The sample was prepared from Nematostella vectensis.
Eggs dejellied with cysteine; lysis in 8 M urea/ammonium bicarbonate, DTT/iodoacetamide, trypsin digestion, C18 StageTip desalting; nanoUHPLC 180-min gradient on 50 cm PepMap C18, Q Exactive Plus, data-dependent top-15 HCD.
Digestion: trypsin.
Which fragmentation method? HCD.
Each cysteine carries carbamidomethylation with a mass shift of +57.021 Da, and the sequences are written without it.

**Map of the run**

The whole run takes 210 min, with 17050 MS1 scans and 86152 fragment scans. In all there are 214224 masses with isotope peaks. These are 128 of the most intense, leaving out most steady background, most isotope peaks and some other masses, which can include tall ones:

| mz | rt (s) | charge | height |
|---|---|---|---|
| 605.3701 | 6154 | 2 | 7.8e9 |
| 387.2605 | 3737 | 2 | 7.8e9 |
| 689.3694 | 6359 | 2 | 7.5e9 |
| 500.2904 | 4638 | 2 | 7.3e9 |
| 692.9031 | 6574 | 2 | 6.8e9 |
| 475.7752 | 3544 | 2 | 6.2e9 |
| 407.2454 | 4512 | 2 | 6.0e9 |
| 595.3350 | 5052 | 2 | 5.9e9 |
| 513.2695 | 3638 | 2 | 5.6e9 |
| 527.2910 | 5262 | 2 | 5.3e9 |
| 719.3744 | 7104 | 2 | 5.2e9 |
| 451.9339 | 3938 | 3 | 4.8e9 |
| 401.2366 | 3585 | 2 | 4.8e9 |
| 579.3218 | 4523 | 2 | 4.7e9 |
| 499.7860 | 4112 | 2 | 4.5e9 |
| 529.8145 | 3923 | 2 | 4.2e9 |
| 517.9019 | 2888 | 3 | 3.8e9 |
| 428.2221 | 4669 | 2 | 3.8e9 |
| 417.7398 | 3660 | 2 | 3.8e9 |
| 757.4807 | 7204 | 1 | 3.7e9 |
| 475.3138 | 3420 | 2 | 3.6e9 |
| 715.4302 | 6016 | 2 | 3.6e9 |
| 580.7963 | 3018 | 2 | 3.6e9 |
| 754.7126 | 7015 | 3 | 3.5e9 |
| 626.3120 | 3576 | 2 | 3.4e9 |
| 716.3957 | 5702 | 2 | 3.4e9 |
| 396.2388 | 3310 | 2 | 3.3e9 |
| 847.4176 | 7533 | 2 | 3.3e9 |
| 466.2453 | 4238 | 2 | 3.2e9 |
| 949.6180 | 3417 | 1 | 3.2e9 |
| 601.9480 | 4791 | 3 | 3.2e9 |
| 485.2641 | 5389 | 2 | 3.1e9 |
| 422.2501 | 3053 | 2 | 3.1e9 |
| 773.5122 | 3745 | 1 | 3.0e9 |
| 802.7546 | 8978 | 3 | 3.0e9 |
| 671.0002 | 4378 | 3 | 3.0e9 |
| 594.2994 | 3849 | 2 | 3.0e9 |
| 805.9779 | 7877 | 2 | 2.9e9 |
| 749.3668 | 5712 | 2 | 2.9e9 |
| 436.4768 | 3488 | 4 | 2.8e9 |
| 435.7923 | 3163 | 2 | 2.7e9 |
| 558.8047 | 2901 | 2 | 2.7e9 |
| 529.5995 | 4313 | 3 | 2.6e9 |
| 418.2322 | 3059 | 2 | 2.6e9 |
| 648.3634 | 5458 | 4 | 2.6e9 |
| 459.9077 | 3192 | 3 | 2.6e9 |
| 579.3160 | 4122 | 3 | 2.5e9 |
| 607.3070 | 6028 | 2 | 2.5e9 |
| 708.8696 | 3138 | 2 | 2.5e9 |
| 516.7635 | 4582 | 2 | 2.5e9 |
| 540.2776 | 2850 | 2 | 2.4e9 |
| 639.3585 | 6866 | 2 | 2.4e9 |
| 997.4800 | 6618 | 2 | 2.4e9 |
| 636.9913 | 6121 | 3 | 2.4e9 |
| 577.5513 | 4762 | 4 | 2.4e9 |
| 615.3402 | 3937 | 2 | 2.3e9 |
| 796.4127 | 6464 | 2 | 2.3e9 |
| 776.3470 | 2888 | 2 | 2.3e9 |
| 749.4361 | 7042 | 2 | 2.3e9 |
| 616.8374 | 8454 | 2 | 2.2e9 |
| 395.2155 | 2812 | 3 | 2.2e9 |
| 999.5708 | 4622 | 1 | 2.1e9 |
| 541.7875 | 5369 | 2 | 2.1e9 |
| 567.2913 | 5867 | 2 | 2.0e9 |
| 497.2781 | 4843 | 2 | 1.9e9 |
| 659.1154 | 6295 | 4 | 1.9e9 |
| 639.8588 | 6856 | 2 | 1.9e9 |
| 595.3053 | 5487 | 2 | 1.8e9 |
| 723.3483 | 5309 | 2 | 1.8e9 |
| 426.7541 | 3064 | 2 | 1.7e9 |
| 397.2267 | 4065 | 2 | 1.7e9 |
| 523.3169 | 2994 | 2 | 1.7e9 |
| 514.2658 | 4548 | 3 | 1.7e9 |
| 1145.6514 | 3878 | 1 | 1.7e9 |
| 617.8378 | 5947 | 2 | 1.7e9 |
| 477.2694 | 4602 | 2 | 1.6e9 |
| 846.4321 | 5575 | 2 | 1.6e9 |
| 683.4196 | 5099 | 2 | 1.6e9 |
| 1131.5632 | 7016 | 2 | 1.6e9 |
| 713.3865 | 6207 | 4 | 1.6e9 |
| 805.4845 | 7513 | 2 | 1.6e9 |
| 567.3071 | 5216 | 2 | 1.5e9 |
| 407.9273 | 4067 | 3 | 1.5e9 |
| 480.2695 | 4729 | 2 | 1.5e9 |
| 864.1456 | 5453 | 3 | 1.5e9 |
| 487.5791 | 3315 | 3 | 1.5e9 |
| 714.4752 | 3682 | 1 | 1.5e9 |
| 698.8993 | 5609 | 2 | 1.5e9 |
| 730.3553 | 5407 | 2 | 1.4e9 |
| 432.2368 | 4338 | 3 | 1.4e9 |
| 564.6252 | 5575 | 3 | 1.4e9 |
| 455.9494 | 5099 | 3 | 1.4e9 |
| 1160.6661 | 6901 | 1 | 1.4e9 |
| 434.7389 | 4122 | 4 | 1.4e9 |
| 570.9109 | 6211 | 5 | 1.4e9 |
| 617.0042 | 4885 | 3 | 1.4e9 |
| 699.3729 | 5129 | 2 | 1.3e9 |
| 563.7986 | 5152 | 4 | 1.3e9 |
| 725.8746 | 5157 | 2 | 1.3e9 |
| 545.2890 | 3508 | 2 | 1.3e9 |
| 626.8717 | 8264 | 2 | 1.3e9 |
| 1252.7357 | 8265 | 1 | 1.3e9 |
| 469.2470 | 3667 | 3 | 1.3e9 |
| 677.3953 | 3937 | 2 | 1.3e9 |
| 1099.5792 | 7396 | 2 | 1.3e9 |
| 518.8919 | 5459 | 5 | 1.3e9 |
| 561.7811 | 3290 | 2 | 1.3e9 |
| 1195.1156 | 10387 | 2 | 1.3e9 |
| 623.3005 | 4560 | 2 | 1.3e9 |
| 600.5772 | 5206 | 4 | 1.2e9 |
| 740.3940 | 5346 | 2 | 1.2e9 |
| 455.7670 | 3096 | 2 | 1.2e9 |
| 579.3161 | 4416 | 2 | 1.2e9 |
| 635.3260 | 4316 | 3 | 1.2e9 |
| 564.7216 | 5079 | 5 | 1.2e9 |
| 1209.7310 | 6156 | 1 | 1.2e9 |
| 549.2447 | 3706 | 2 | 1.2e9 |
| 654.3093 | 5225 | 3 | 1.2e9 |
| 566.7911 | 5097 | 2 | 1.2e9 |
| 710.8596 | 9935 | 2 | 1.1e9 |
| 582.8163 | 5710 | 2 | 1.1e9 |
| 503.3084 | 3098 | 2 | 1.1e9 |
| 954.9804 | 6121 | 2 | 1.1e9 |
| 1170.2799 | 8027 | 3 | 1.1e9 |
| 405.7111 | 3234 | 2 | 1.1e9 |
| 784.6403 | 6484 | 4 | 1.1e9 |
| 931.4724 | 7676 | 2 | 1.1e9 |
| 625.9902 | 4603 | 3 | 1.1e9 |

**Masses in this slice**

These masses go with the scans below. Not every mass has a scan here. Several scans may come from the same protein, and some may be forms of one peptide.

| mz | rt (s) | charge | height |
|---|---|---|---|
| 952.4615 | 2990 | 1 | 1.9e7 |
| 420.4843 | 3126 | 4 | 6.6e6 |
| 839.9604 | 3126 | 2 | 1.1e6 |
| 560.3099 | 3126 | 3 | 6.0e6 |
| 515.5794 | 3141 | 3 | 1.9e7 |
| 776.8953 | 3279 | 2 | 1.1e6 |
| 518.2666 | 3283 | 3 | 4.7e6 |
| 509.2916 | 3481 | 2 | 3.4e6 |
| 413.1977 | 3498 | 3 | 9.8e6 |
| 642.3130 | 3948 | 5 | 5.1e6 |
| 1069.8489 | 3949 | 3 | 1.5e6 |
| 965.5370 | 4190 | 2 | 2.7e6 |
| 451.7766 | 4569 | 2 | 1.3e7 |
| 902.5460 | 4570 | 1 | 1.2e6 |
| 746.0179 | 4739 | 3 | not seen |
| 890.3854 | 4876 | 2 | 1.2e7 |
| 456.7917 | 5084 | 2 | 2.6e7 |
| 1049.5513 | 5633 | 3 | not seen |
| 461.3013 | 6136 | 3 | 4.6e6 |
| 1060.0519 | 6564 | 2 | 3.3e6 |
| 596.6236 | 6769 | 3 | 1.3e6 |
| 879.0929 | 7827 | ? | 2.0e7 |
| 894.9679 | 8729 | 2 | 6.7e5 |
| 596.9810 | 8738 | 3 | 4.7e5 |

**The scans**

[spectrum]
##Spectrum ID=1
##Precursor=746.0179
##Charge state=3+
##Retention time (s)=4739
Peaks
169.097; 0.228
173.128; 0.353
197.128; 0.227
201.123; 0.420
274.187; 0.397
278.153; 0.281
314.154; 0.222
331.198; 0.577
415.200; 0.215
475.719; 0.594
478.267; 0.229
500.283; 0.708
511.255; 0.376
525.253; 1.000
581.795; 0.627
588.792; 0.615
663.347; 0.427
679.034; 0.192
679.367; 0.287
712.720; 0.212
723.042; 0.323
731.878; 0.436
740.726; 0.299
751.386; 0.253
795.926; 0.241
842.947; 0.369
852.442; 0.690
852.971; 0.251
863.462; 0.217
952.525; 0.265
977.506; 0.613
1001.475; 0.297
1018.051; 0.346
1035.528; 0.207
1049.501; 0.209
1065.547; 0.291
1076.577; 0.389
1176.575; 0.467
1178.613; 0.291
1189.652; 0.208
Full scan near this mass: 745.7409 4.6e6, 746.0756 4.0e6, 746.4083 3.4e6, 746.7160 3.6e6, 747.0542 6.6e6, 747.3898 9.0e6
Interpretation: VDIKNNNDGTYSCIYFPSK isolated at M+1
Probability correct: 55%
From: Calponin-homology (CH) domain-containing protein (NEMVEDRAFT_v1g239614, A7RNL3), if the peptide is right
Peak labels:
331.198	y3
478.267	y4
1001.475	y8

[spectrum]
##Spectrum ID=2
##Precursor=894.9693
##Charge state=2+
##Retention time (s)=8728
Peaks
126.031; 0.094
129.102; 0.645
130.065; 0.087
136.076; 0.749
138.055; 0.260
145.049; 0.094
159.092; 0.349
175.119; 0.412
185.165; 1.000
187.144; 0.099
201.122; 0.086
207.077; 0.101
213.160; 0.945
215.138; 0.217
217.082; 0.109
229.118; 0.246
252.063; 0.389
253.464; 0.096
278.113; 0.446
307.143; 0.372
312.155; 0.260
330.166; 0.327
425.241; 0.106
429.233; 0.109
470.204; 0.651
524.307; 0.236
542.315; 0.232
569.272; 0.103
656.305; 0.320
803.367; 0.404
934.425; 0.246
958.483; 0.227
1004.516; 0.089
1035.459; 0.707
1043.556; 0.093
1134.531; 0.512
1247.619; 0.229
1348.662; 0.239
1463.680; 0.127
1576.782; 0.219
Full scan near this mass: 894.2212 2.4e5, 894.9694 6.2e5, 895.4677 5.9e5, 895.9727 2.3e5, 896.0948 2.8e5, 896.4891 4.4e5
Interpretation: IVLDTLVTMFSVYCK
Probability correct: 99%
From: Phenylalanine--tRNA ligase beta subunit (NEMVEDRAFT_v1g188942, A7SEN4)
Peak labels:
307.143	y2
470.204	y3
569.272	y4
656.305	y5
803.367	y6
934.425	y7
1035.459	y8
1134.531	y9
1247.619	y10
1348.662	y11
1463.680	y12
1576.782	y13
213.160	b2
542.315	b5
129.102	y1-H2O
524.307	b5-H2O
185.165	a2
187.144	internal-TL-CO
201.122	internal-VT
215.138	internal-TL
217.082	internal-DT
229.118	internal-LD
312.155	internal-LDT-H2O
330.166	internal-LDT
429.233	internal-VLDT
136.076	imm(Y)

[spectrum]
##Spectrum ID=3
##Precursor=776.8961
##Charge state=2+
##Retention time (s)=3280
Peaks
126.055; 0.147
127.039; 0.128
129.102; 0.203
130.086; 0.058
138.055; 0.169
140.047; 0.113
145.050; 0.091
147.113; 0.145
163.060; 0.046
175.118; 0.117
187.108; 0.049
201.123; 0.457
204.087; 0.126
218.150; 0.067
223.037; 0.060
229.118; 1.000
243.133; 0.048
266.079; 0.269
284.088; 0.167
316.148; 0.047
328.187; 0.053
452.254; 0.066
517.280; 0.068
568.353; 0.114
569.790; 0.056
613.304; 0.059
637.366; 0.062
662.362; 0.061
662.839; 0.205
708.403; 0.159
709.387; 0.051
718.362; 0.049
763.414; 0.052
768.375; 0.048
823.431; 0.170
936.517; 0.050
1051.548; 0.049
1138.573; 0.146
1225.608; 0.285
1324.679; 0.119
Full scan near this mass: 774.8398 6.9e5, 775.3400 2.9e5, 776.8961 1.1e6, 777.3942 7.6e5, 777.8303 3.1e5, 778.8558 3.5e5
Interpretation: VEVSSDLDAGKAYAK
Probability correct: 99%
From: Calponin-homology (CH) domain-containing protein (NEMVEDRAFT_v1g239614, A7RNL3)
Peak labels:
147.113	y1
218.150	y2
452.254	y4
637.366	y6
708.403	y7
823.431	y8
936.517	y9
1051.548	y10
1138.573	y11
569.790	y11^2
1225.608	y12
613.304	y12^2
1324.679	y13
662.839	y13^2
229.118	b2
328.187	b3
129.102	y1-H2O
130.086	y1-NH3
718.362	y14-H2O^2
201.123	a2
768.375	precursor-NH3^2
187.108	internal-VS
316.148	internal-EVS

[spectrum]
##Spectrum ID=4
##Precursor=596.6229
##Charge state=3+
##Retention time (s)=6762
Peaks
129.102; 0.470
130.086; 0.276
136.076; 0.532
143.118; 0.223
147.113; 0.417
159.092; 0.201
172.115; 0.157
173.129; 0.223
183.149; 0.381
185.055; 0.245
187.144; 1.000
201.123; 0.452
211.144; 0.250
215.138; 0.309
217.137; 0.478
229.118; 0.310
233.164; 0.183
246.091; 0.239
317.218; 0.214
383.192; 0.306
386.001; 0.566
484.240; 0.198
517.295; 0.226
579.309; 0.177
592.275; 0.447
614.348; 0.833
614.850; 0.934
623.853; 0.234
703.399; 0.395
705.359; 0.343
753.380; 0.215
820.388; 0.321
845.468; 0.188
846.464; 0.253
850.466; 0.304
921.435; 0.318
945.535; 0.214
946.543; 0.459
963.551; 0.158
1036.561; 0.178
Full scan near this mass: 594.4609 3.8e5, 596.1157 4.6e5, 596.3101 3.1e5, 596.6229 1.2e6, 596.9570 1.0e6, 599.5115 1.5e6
Interpretation: QFVYSLETDLCDGLK
Probability correct: 90%
From: Calponin-homology (CH) domain-containing protein (NEMVEDRAFT_v1g239614, A7RNL3)
Peak labels:
147.113	y1
317.218	y3
592.275	y5
705.359	y6
820.388	y7
921.435	y8
129.102	y1-H2O
130.086	y1-NH3
136.076	imm(Y)

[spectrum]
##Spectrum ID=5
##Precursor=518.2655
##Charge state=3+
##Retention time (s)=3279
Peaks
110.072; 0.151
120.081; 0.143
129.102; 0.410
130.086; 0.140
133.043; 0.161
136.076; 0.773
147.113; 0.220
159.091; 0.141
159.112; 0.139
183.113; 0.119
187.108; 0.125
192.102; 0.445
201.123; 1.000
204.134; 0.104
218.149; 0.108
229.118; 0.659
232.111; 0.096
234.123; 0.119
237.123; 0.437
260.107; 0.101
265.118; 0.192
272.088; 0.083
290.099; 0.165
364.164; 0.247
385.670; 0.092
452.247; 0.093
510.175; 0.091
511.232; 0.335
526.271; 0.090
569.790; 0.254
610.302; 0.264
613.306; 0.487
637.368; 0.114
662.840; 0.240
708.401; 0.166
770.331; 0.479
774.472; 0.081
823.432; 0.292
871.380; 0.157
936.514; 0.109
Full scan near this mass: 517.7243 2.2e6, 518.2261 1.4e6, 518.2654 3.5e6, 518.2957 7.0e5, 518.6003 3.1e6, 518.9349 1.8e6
Same neutral mass as scan 3, in a different charge state and at about the same time. The peaks in common include scan 3's y4, y6, y7, y8, y9, y11^2, y12^2 and y13^2.
Interpretation: VEVSSDLDAGKAYAK
Probability correct: 99%
From: Calponin-homology (CH) domain-containing protein (NEMVEDRAFT_v1g239614, A7RNL3)
Peak labels:
147.113	y1
218.149	y2
452.247	y4
637.368	y6
708.401	y7
823.432	y8
936.514	y9
526.271	y10^2
569.790	y11^2
613.306	y12^2
662.840	y13^2
229.118	b2
129.102	y1-H2O
130.086	y1-NH3
201.123	a2
159.112	internal-VS-CO
187.108	internal-VS
272.088	internal-SSD-H2O
290.099	internal-SSD
136.076	imm(Y)
Likely co-fragmented peptide: YTCVFCGK (2+, m/z 517.73): y2 204.134, b2 265.118, y3 364.164, y4 511.232, y5 610.302, y6 770.331, y7 871.380

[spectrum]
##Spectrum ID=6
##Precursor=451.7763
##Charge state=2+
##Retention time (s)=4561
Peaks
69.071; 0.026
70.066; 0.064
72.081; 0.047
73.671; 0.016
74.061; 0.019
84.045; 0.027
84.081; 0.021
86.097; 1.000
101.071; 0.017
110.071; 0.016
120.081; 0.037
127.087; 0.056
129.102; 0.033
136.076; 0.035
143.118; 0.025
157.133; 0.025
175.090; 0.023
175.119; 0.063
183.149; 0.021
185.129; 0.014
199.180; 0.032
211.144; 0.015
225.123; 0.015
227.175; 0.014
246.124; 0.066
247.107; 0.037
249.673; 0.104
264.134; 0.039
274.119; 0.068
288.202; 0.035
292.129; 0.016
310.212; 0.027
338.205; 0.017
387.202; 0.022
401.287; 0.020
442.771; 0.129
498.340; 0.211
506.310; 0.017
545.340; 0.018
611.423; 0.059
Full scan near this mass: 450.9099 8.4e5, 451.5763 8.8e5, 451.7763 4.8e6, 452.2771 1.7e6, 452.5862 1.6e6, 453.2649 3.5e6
Interpretation: QYLPIIR
Probability correct: 99%
From: Phenylalanine--tRNA ligase beta subunit (NEMVEDRAFT_v1g188942, A7SEN4)
Peak labels:
175.119	y1
288.202	y2
401.287	y3
498.340	y4
249.673	y4^2
611.423	y5
292.129	b2
274.119	b2-H2O
387.202	b3-H2O
101.071	a1
264.134	a2
442.771	precursor-H2O^2
183.149	internal-LP-CO
199.180	internal-II-CO
211.144	internal-LP
227.175	internal-II
70.066	imm(P)
84.045	imm(Q-NH3)
86.097	imm(L/I)
136.076	imm(Y)

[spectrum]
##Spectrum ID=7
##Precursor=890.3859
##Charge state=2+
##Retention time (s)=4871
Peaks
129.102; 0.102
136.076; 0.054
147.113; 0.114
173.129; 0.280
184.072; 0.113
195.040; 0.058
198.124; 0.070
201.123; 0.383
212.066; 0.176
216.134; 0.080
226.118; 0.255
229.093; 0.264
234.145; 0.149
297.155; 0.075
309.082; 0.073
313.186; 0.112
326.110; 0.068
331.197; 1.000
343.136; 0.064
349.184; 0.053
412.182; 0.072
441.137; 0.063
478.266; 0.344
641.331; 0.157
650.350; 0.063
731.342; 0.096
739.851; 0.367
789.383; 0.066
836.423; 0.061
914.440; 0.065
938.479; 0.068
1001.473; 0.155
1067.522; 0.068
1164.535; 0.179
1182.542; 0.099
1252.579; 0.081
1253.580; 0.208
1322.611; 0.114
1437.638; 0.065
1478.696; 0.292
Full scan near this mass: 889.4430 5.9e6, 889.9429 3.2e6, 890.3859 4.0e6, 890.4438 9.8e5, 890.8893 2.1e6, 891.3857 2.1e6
Interpretation: NNNDGTYSCIYFPSK
Probability correct: 99%
From: Calponin-homology (CH) domain-containing protein (NEMVEDRAFT_v1g239614, A7RNL3)
Peak labels:
147.113	y1
234.145	y2
331.197	y3
478.266	y4
641.331	y5
914.440	y7
1001.473	y8
1164.535	y9
1322.611	y11
1437.638	y12
229.093	b2
343.136	b3
129.102	y1-H2O
216.134	y2-H2O
313.186	y3-H2O
212.066	b2-NH3
326.110	b3-NH3
441.137	b4-NH3
136.076	imm(Y)

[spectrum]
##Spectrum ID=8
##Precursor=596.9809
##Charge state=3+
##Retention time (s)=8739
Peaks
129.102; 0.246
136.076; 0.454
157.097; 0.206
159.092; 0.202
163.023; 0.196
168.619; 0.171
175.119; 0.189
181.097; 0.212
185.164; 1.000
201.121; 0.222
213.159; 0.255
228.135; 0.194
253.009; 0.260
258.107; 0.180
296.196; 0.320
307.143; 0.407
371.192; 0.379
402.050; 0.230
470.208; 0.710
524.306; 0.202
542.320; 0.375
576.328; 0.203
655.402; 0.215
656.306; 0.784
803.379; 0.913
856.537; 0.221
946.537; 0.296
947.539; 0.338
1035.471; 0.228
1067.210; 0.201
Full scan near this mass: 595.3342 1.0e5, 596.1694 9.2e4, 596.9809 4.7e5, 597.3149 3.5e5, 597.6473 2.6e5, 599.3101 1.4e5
The same neutral mass as scan 2, in a different charge state and at about the same time. Shared peaks include scan 2's b2, b5, y2, y3, y5, y6 and y8.
Interpretation: IVLDTLVTMFSVYCK
Probability correct: 99%
From: Phenylalanine--tRNA ligase beta subunit (NEMVEDRAFT_v1g188942, A7SEN4)
Peak labels:
307.143	y2
470.208	y3
656.306	y5
803.379	y6
1035.471	y8
213.159	b2
542.320	b5
655.402	b6
129.102	y1-H2O
524.306	b5-H2O
185.164	a2
136.076	imm(Y)

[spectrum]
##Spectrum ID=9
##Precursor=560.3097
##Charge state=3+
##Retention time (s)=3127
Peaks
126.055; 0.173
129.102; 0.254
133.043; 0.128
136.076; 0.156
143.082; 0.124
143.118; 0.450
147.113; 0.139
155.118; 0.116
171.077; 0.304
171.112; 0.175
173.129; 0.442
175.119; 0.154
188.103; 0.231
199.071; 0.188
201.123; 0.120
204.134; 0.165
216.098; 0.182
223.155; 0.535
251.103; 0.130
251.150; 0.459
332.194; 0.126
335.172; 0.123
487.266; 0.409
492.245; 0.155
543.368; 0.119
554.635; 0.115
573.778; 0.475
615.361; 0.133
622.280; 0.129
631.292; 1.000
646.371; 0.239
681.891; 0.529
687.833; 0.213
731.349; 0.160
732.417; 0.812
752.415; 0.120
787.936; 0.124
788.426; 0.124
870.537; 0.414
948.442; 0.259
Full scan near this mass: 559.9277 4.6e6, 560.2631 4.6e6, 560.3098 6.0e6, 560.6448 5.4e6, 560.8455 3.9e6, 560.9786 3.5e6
Interpretation: NTTAVRPHCVAAILR
Probability correct: 90%
From: Phenylalanine--tRNA ligase beta subunit (NEMVEDRAFT_v1g188942, A7SEN4)
Peak labels:
175.119	y1
646.371	y11^2
681.891	y12^2
732.417	y13^2
216.098	b2
199.071	b2-NH3
188.103	a2
554.635	precursor-NH3^3
133.043	imm(C(cam))

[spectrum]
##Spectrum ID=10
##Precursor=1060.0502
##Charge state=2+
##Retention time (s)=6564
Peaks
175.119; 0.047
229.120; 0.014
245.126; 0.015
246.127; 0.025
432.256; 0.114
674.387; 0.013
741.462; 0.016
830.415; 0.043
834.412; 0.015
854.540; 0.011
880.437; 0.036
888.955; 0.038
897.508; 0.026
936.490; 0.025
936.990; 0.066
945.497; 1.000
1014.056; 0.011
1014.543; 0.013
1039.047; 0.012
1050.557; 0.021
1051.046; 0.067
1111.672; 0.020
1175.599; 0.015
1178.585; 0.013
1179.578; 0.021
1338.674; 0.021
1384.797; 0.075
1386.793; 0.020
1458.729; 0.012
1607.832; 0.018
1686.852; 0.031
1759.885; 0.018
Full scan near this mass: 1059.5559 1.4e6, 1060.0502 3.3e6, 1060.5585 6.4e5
Interpretation: IDIPANRYDLLCLEGLSR isolated at M+1
Probability correct: 90%
From: Phenylalanine--tRNA ligase beta subunit (NEMVEDRAFT_v1g188942, A7SEN4)
Peak labels:
175.119	y1
432.256	y4
674.387	y6
834.412	y7
1175.599	y10
1338.674	y11
888.955	y15^2
945.497	y16^2
229.120	b2
1686.852	b14
245.126	y2-NH3
1759.885	y15-NH3
880.437	y15-NH3^2
936.490	y16-H2O^2
936.990	y16-NH3^2
1050.557	precursor-H2O^2
1051.046	precursor-NH3^2

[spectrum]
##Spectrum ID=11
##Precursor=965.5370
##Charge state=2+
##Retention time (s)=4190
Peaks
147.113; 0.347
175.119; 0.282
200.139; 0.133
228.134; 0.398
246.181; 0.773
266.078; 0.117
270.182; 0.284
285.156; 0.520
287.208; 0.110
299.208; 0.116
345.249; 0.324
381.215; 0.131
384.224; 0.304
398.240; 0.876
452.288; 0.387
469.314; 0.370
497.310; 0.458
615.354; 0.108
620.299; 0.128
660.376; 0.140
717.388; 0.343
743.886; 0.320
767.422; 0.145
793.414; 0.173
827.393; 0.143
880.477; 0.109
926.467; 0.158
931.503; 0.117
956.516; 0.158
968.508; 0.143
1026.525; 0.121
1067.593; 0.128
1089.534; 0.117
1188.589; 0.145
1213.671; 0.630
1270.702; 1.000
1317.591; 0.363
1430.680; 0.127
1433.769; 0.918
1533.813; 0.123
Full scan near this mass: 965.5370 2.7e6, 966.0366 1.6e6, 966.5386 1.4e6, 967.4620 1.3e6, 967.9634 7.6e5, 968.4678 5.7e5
Interpretation: LGVQVYGPGKTEQEVVVK
Probability correct: 99%
From: Calponin-homology (CH) domain-containing protein (NEMVEDRAFT_v1g239614, A7RNL3)
Peak labels:
147.113	y1
246.181	y2
345.249	y3
931.503	y8
1213.671	y11
1270.702	y12
1433.769	y13
880.477	y16^2
270.182	b3
398.240	b4
497.310	b5
660.376	b6
717.388	b7
743.886	b14^2
793.414	b15^2
381.215	b4-NH3
469.314	a5
956.516	precursor-H2O^2
200.139	internal-VQ-CO
228.134	internal-VQ
285.156	internal-GVQ
384.224	internal-GVQV

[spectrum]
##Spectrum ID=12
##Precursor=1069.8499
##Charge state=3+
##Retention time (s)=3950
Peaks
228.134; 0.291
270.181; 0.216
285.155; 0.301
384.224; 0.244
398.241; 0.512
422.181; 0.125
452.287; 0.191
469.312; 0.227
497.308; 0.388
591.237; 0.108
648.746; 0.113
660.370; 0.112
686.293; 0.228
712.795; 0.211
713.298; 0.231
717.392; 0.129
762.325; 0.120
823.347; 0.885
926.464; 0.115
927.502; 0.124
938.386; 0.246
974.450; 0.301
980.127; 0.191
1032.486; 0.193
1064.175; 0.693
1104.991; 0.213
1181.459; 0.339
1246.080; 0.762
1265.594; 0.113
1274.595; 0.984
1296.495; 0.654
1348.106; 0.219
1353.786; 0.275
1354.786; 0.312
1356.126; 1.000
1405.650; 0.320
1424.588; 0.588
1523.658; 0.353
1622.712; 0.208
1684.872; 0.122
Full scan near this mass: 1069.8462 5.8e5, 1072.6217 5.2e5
Against scan 11, this peptide measures about 1277.47 Da heavier. Shared peaks include that scan's b3, b4, b5, b6 and b7. Moved by the same mass: that scan's y1 to 1424.588 (y11 here), y2 to 1523.658 (y12 here), y3 to 1622.712 (y13 here).
Interpretation: LGVQVYGPGKTEQEVVVKDNEDHTYSCR
Probability correct: 99%
From: Calponin-homology (CH) domain-containing protein (NEMVEDRAFT_v1g239614, A7RNL3)
Peak labels:
422.181	y3
686.293	y5
823.347	y6
938.386	y7
1181.459	y9
591.237	y9^2
1296.495	y10
648.746	y10^2
1424.588	y11
712.795	y11^2
1523.658	y12
762.325	y12^2
1622.712	y13
1104.991	y18^2
1246.080	y21^2
1274.595	y22^2
1356.126	y23^2
1405.650	y24^2
980.127	y25^3
270.181	b3
398.241	b4
497.308	b5
660.370	b6
717.392	b7
1684.872	b16
1265.594	y22-H2O^2
469.312	a5
1064.175	precursor-NH3^3
228.134	internal-VQ
285.155	internal-GVQ
384.224	internal-GVQV
713.298	y11^2 13C

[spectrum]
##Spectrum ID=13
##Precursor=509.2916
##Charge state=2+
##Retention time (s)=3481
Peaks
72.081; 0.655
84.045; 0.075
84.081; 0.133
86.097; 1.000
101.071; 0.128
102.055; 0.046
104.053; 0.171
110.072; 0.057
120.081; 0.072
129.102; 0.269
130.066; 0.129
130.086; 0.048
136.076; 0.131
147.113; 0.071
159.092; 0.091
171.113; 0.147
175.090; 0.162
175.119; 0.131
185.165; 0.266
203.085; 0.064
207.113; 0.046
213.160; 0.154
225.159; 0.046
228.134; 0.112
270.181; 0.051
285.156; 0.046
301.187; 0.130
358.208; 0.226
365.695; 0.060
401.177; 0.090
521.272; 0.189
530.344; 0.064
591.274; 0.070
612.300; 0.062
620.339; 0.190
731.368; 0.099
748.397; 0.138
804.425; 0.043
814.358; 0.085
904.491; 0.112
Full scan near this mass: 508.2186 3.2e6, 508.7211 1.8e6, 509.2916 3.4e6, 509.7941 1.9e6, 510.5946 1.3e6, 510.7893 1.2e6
Against scan 11, this peptide measures about 912.49 Da lighter. Shared peaks include that scan's b3 and y1. Shifted by that mass: that scan's y11 to 301.187 (y3 here), y12 to 358.208 (y4 here), y13 to 521.272 (y5 here).
Interpretation: LGVQVYGPGK
Probability correct: 99%
From: Calponin-homology (CH) domain-containing protein (NEMVEDRAFT_v1g239614, A7RNL3)
Peak labels:
147.113	y1
301.187	y3
358.208	y4
521.272	y5
620.339	y6
748.397	y7
904.491	y9
171.113	b2
270.181	b3
129.102	y1-H2O
130.086	y1-NH3
731.368	y7-NH3
228.134	internal-VQ
285.156	internal-GVQ
72.081	imm(V)
84.045	imm(Q-NH3)
84.081	imm(K-NH3)
86.097	imm(L/I)
101.071	imm(Q)
136.076	imm(Y)

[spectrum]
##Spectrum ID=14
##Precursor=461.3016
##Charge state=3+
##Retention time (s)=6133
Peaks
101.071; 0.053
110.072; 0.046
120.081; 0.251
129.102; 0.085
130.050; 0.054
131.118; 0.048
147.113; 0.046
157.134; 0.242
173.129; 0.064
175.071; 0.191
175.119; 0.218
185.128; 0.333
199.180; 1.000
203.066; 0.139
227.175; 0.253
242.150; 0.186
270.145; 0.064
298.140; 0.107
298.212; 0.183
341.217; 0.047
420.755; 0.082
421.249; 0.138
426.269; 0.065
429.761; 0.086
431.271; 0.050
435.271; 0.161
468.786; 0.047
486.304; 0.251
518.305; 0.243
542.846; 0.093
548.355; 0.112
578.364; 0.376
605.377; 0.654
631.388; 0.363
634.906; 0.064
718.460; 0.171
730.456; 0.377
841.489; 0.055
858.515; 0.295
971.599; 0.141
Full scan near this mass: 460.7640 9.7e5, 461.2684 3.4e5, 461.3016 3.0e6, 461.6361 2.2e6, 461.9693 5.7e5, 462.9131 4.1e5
Interpretation: LIALLQVLSQKR
Probability correct: 99%
From: Calponin-homology (CH) domain-containing protein (NEMVEDRAFT_v1g239614, A7RNL3)
Peak labels:
175.119	y1
431.271	y3
518.305	y4
631.388	y5
730.456	y6
858.515	y7
429.761	y7^2
971.599	y8
486.304	y8^2
542.846	y9^2
578.364	y10^2
634.906	y11^2
227.175	b2
298.212	b3
841.489	y7-NH3
420.755	y7-H2O^2
421.249	y7-NH3^2
199.180	a2
157.134	internal-IA-CO
185.128	internal-IA
242.150	internal-LQ
341.217	internal-LQV
426.269	internal-ALLQ
101.071	imm(Q)

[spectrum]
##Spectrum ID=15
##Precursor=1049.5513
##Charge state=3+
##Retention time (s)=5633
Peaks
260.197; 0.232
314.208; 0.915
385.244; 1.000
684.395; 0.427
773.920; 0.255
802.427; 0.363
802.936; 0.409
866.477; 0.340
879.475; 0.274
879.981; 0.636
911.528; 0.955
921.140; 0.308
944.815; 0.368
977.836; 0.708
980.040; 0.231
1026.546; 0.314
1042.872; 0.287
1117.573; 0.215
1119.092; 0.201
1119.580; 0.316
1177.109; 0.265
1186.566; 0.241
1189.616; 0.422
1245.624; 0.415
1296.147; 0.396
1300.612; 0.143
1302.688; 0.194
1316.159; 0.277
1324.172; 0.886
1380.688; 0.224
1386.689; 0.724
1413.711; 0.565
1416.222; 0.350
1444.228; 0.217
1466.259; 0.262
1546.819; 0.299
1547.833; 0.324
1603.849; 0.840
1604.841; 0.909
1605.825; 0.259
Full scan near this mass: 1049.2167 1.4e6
Interpretation: TLVAIGTHDYDNIKGPFLYDARPPTEIK isolated at M+2
Probability correct: 99%
From: Phenylalanine--tRNA ligase beta subunit (NEMVEDRAFT_v1g188942, A7SEN4)
Peak labels:
260.197	y2
684.395	y6
911.528	y8
1026.546	y9
1189.616	y10
1302.688	y11
1546.819	y13
773.920	y13^2
1603.849	y14
802.427	y14^2
866.477	y15^2
980.040	y17^2
1119.092	y19^2
1324.172	y23^2
1380.688	y24^2
1416.222	y25^2
314.208	b3
385.244	b4
1186.566	b11
1300.612	b12
1413.711	b13
1117.573	b20^2
1042.872	precursor-H2O^3
802.936	y14^2 13C
1547.833	y13 13C
1604.841	y14 13C

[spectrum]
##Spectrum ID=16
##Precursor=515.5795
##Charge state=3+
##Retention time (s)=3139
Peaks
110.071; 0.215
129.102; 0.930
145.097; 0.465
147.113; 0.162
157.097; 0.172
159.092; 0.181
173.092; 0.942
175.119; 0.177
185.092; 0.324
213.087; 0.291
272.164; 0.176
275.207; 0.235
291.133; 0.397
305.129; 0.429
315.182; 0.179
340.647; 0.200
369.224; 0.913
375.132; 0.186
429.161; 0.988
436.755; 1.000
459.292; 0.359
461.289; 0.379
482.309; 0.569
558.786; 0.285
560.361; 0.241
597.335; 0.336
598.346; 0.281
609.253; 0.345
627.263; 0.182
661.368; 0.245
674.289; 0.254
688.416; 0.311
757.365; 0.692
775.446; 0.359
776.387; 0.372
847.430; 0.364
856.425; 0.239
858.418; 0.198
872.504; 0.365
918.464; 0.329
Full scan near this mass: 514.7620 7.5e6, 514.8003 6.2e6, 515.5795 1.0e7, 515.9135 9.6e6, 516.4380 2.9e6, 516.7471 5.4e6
Interpretation: PDTDPTAADAEWKK
Probability correct: 99%
From: Calponin-homology (CH) domain-containing protein (NEMVEDRAFT_v1g239614, A7RNL3)
Peak labels:
147.113	y1
275.207	y2
461.289	y3
661.368	y5
776.387	y6
847.430	y7
918.464	y8
558.786	y10^2
213.087	b2
429.161	b4
627.263	b6
129.102	y1-H2O
609.253	b6-H2O
185.092	a2
159.092	imm(W)

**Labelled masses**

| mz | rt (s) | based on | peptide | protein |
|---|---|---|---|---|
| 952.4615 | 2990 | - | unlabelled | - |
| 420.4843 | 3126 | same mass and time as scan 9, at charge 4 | NTTAVRPHCVAAILR | Phenylalanine--tRNA ligase beta subunit (A7SEN4) |
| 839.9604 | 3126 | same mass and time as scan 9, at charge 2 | NTTAVRPHCVAAILR | Phenylalanine--tRNA ligase beta subunit (A7SEN4) |
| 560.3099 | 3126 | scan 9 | NTTAVRPHCVAAILR | Phenylalanine--tRNA ligase beta subunit (A7SEN4) |
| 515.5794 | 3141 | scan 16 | PDTDPTAADAEWKK | Calponin-homology (CH) domain-containing protein (A7RNL3) |
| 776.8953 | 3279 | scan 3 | VEVSSDLDAGKAYAK | Calponin-homology (CH) domain-containing protein (A7RNL3) |
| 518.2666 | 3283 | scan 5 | VEVSSDLDAGKAYAK | Calponin-homology (CH) domain-containing protein (A7RNL3) |
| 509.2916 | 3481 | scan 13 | LGVQVYGPGK | Calponin-homology (CH) domain-containing protein (A7RNL3) |
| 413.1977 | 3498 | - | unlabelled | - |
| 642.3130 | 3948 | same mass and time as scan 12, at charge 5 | LGVQVYGPGKTEQEVVVKDNEDHTYSCR | Calponin-homology (CH) domain-containing protein (A7RNL3) |
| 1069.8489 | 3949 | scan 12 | LGVQVYGPGKTEQEVVVKDNEDHTYSCR | Calponin-homology (CH) domain-containing protein (A7RNL3) |
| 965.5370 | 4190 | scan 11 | LGVQVYGPGKTEQEVVVK | Calponin-homology (CH) domain-containing protein (A7RNL3) |
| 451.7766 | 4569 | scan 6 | QYLPIIR | Phenylalanine--tRNA ligase beta subunit (A7SEN4) |
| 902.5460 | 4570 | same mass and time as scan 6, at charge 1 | QYLPIIR | Phenylalanine--tRNA ligase beta subunit (A7SEN4) |
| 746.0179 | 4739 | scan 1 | VDIKNNNDGTYSCIYFPSK isolated at M+1 (uncertain) | Calponin-homology (CH) domain-containing protein (A7RNL3), if the peptide is right |
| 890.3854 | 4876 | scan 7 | NNNDGTYSCIYFPSK | Calponin-homology (CH) domain-containing protein (A7RNL3) |
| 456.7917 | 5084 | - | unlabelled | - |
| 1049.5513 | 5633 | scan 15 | TLVAIGTHDYDNIKGPFLYDARPPTEIK isolated at M+2 | Phenylalanine--tRNA ligase beta subunit (A7SEN4) |
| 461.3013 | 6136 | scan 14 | LIALLQVLSQKR | Calponin-homology (CH) domain-containing protein (A7RNL3) |
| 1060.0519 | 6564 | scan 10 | IDIPANRYDLLCLEGLSR isolated at M+1 | Phenylalanine--tRNA ligase beta subunit (A7SEN4) |
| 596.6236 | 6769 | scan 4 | QFVYSLETDLCDGLK | Calponin-homology (CH) domain-containing protein (A7RNL3) |
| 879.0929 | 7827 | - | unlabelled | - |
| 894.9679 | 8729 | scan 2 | IVLDTLVTMFSVYCK | Phenylalanine--tRNA ligase beta subunit (A7SEN4) |
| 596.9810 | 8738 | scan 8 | IVLDTLVTMFSVYCK | Phenylalanine--tRNA ligase beta subunit (A7SEN4) |

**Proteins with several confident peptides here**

- Scans 2, 6, 8, 9, 10 and 15: 5 peptides of Phenylalanine--tRNA ligase beta subunit (NEMVEDRAFT_v1g188942, A7SEN4). These scans cover residues 58-75, 106-120, 148-175, 202-208 and 258-272 of its 587 residues.
- Scans 3, 4, 5, 7, 11, 12, 13, 14 and 16: 8 peptides of Calponin-homology (CH) domain-containing protein (NEMVEDRAFT_v1g239614, A7RNL3). These scans cover residues 352-365, 384-410, 638-665, 800-814 and 961-975 of its 3367 residues. Scan 1 may belong here too.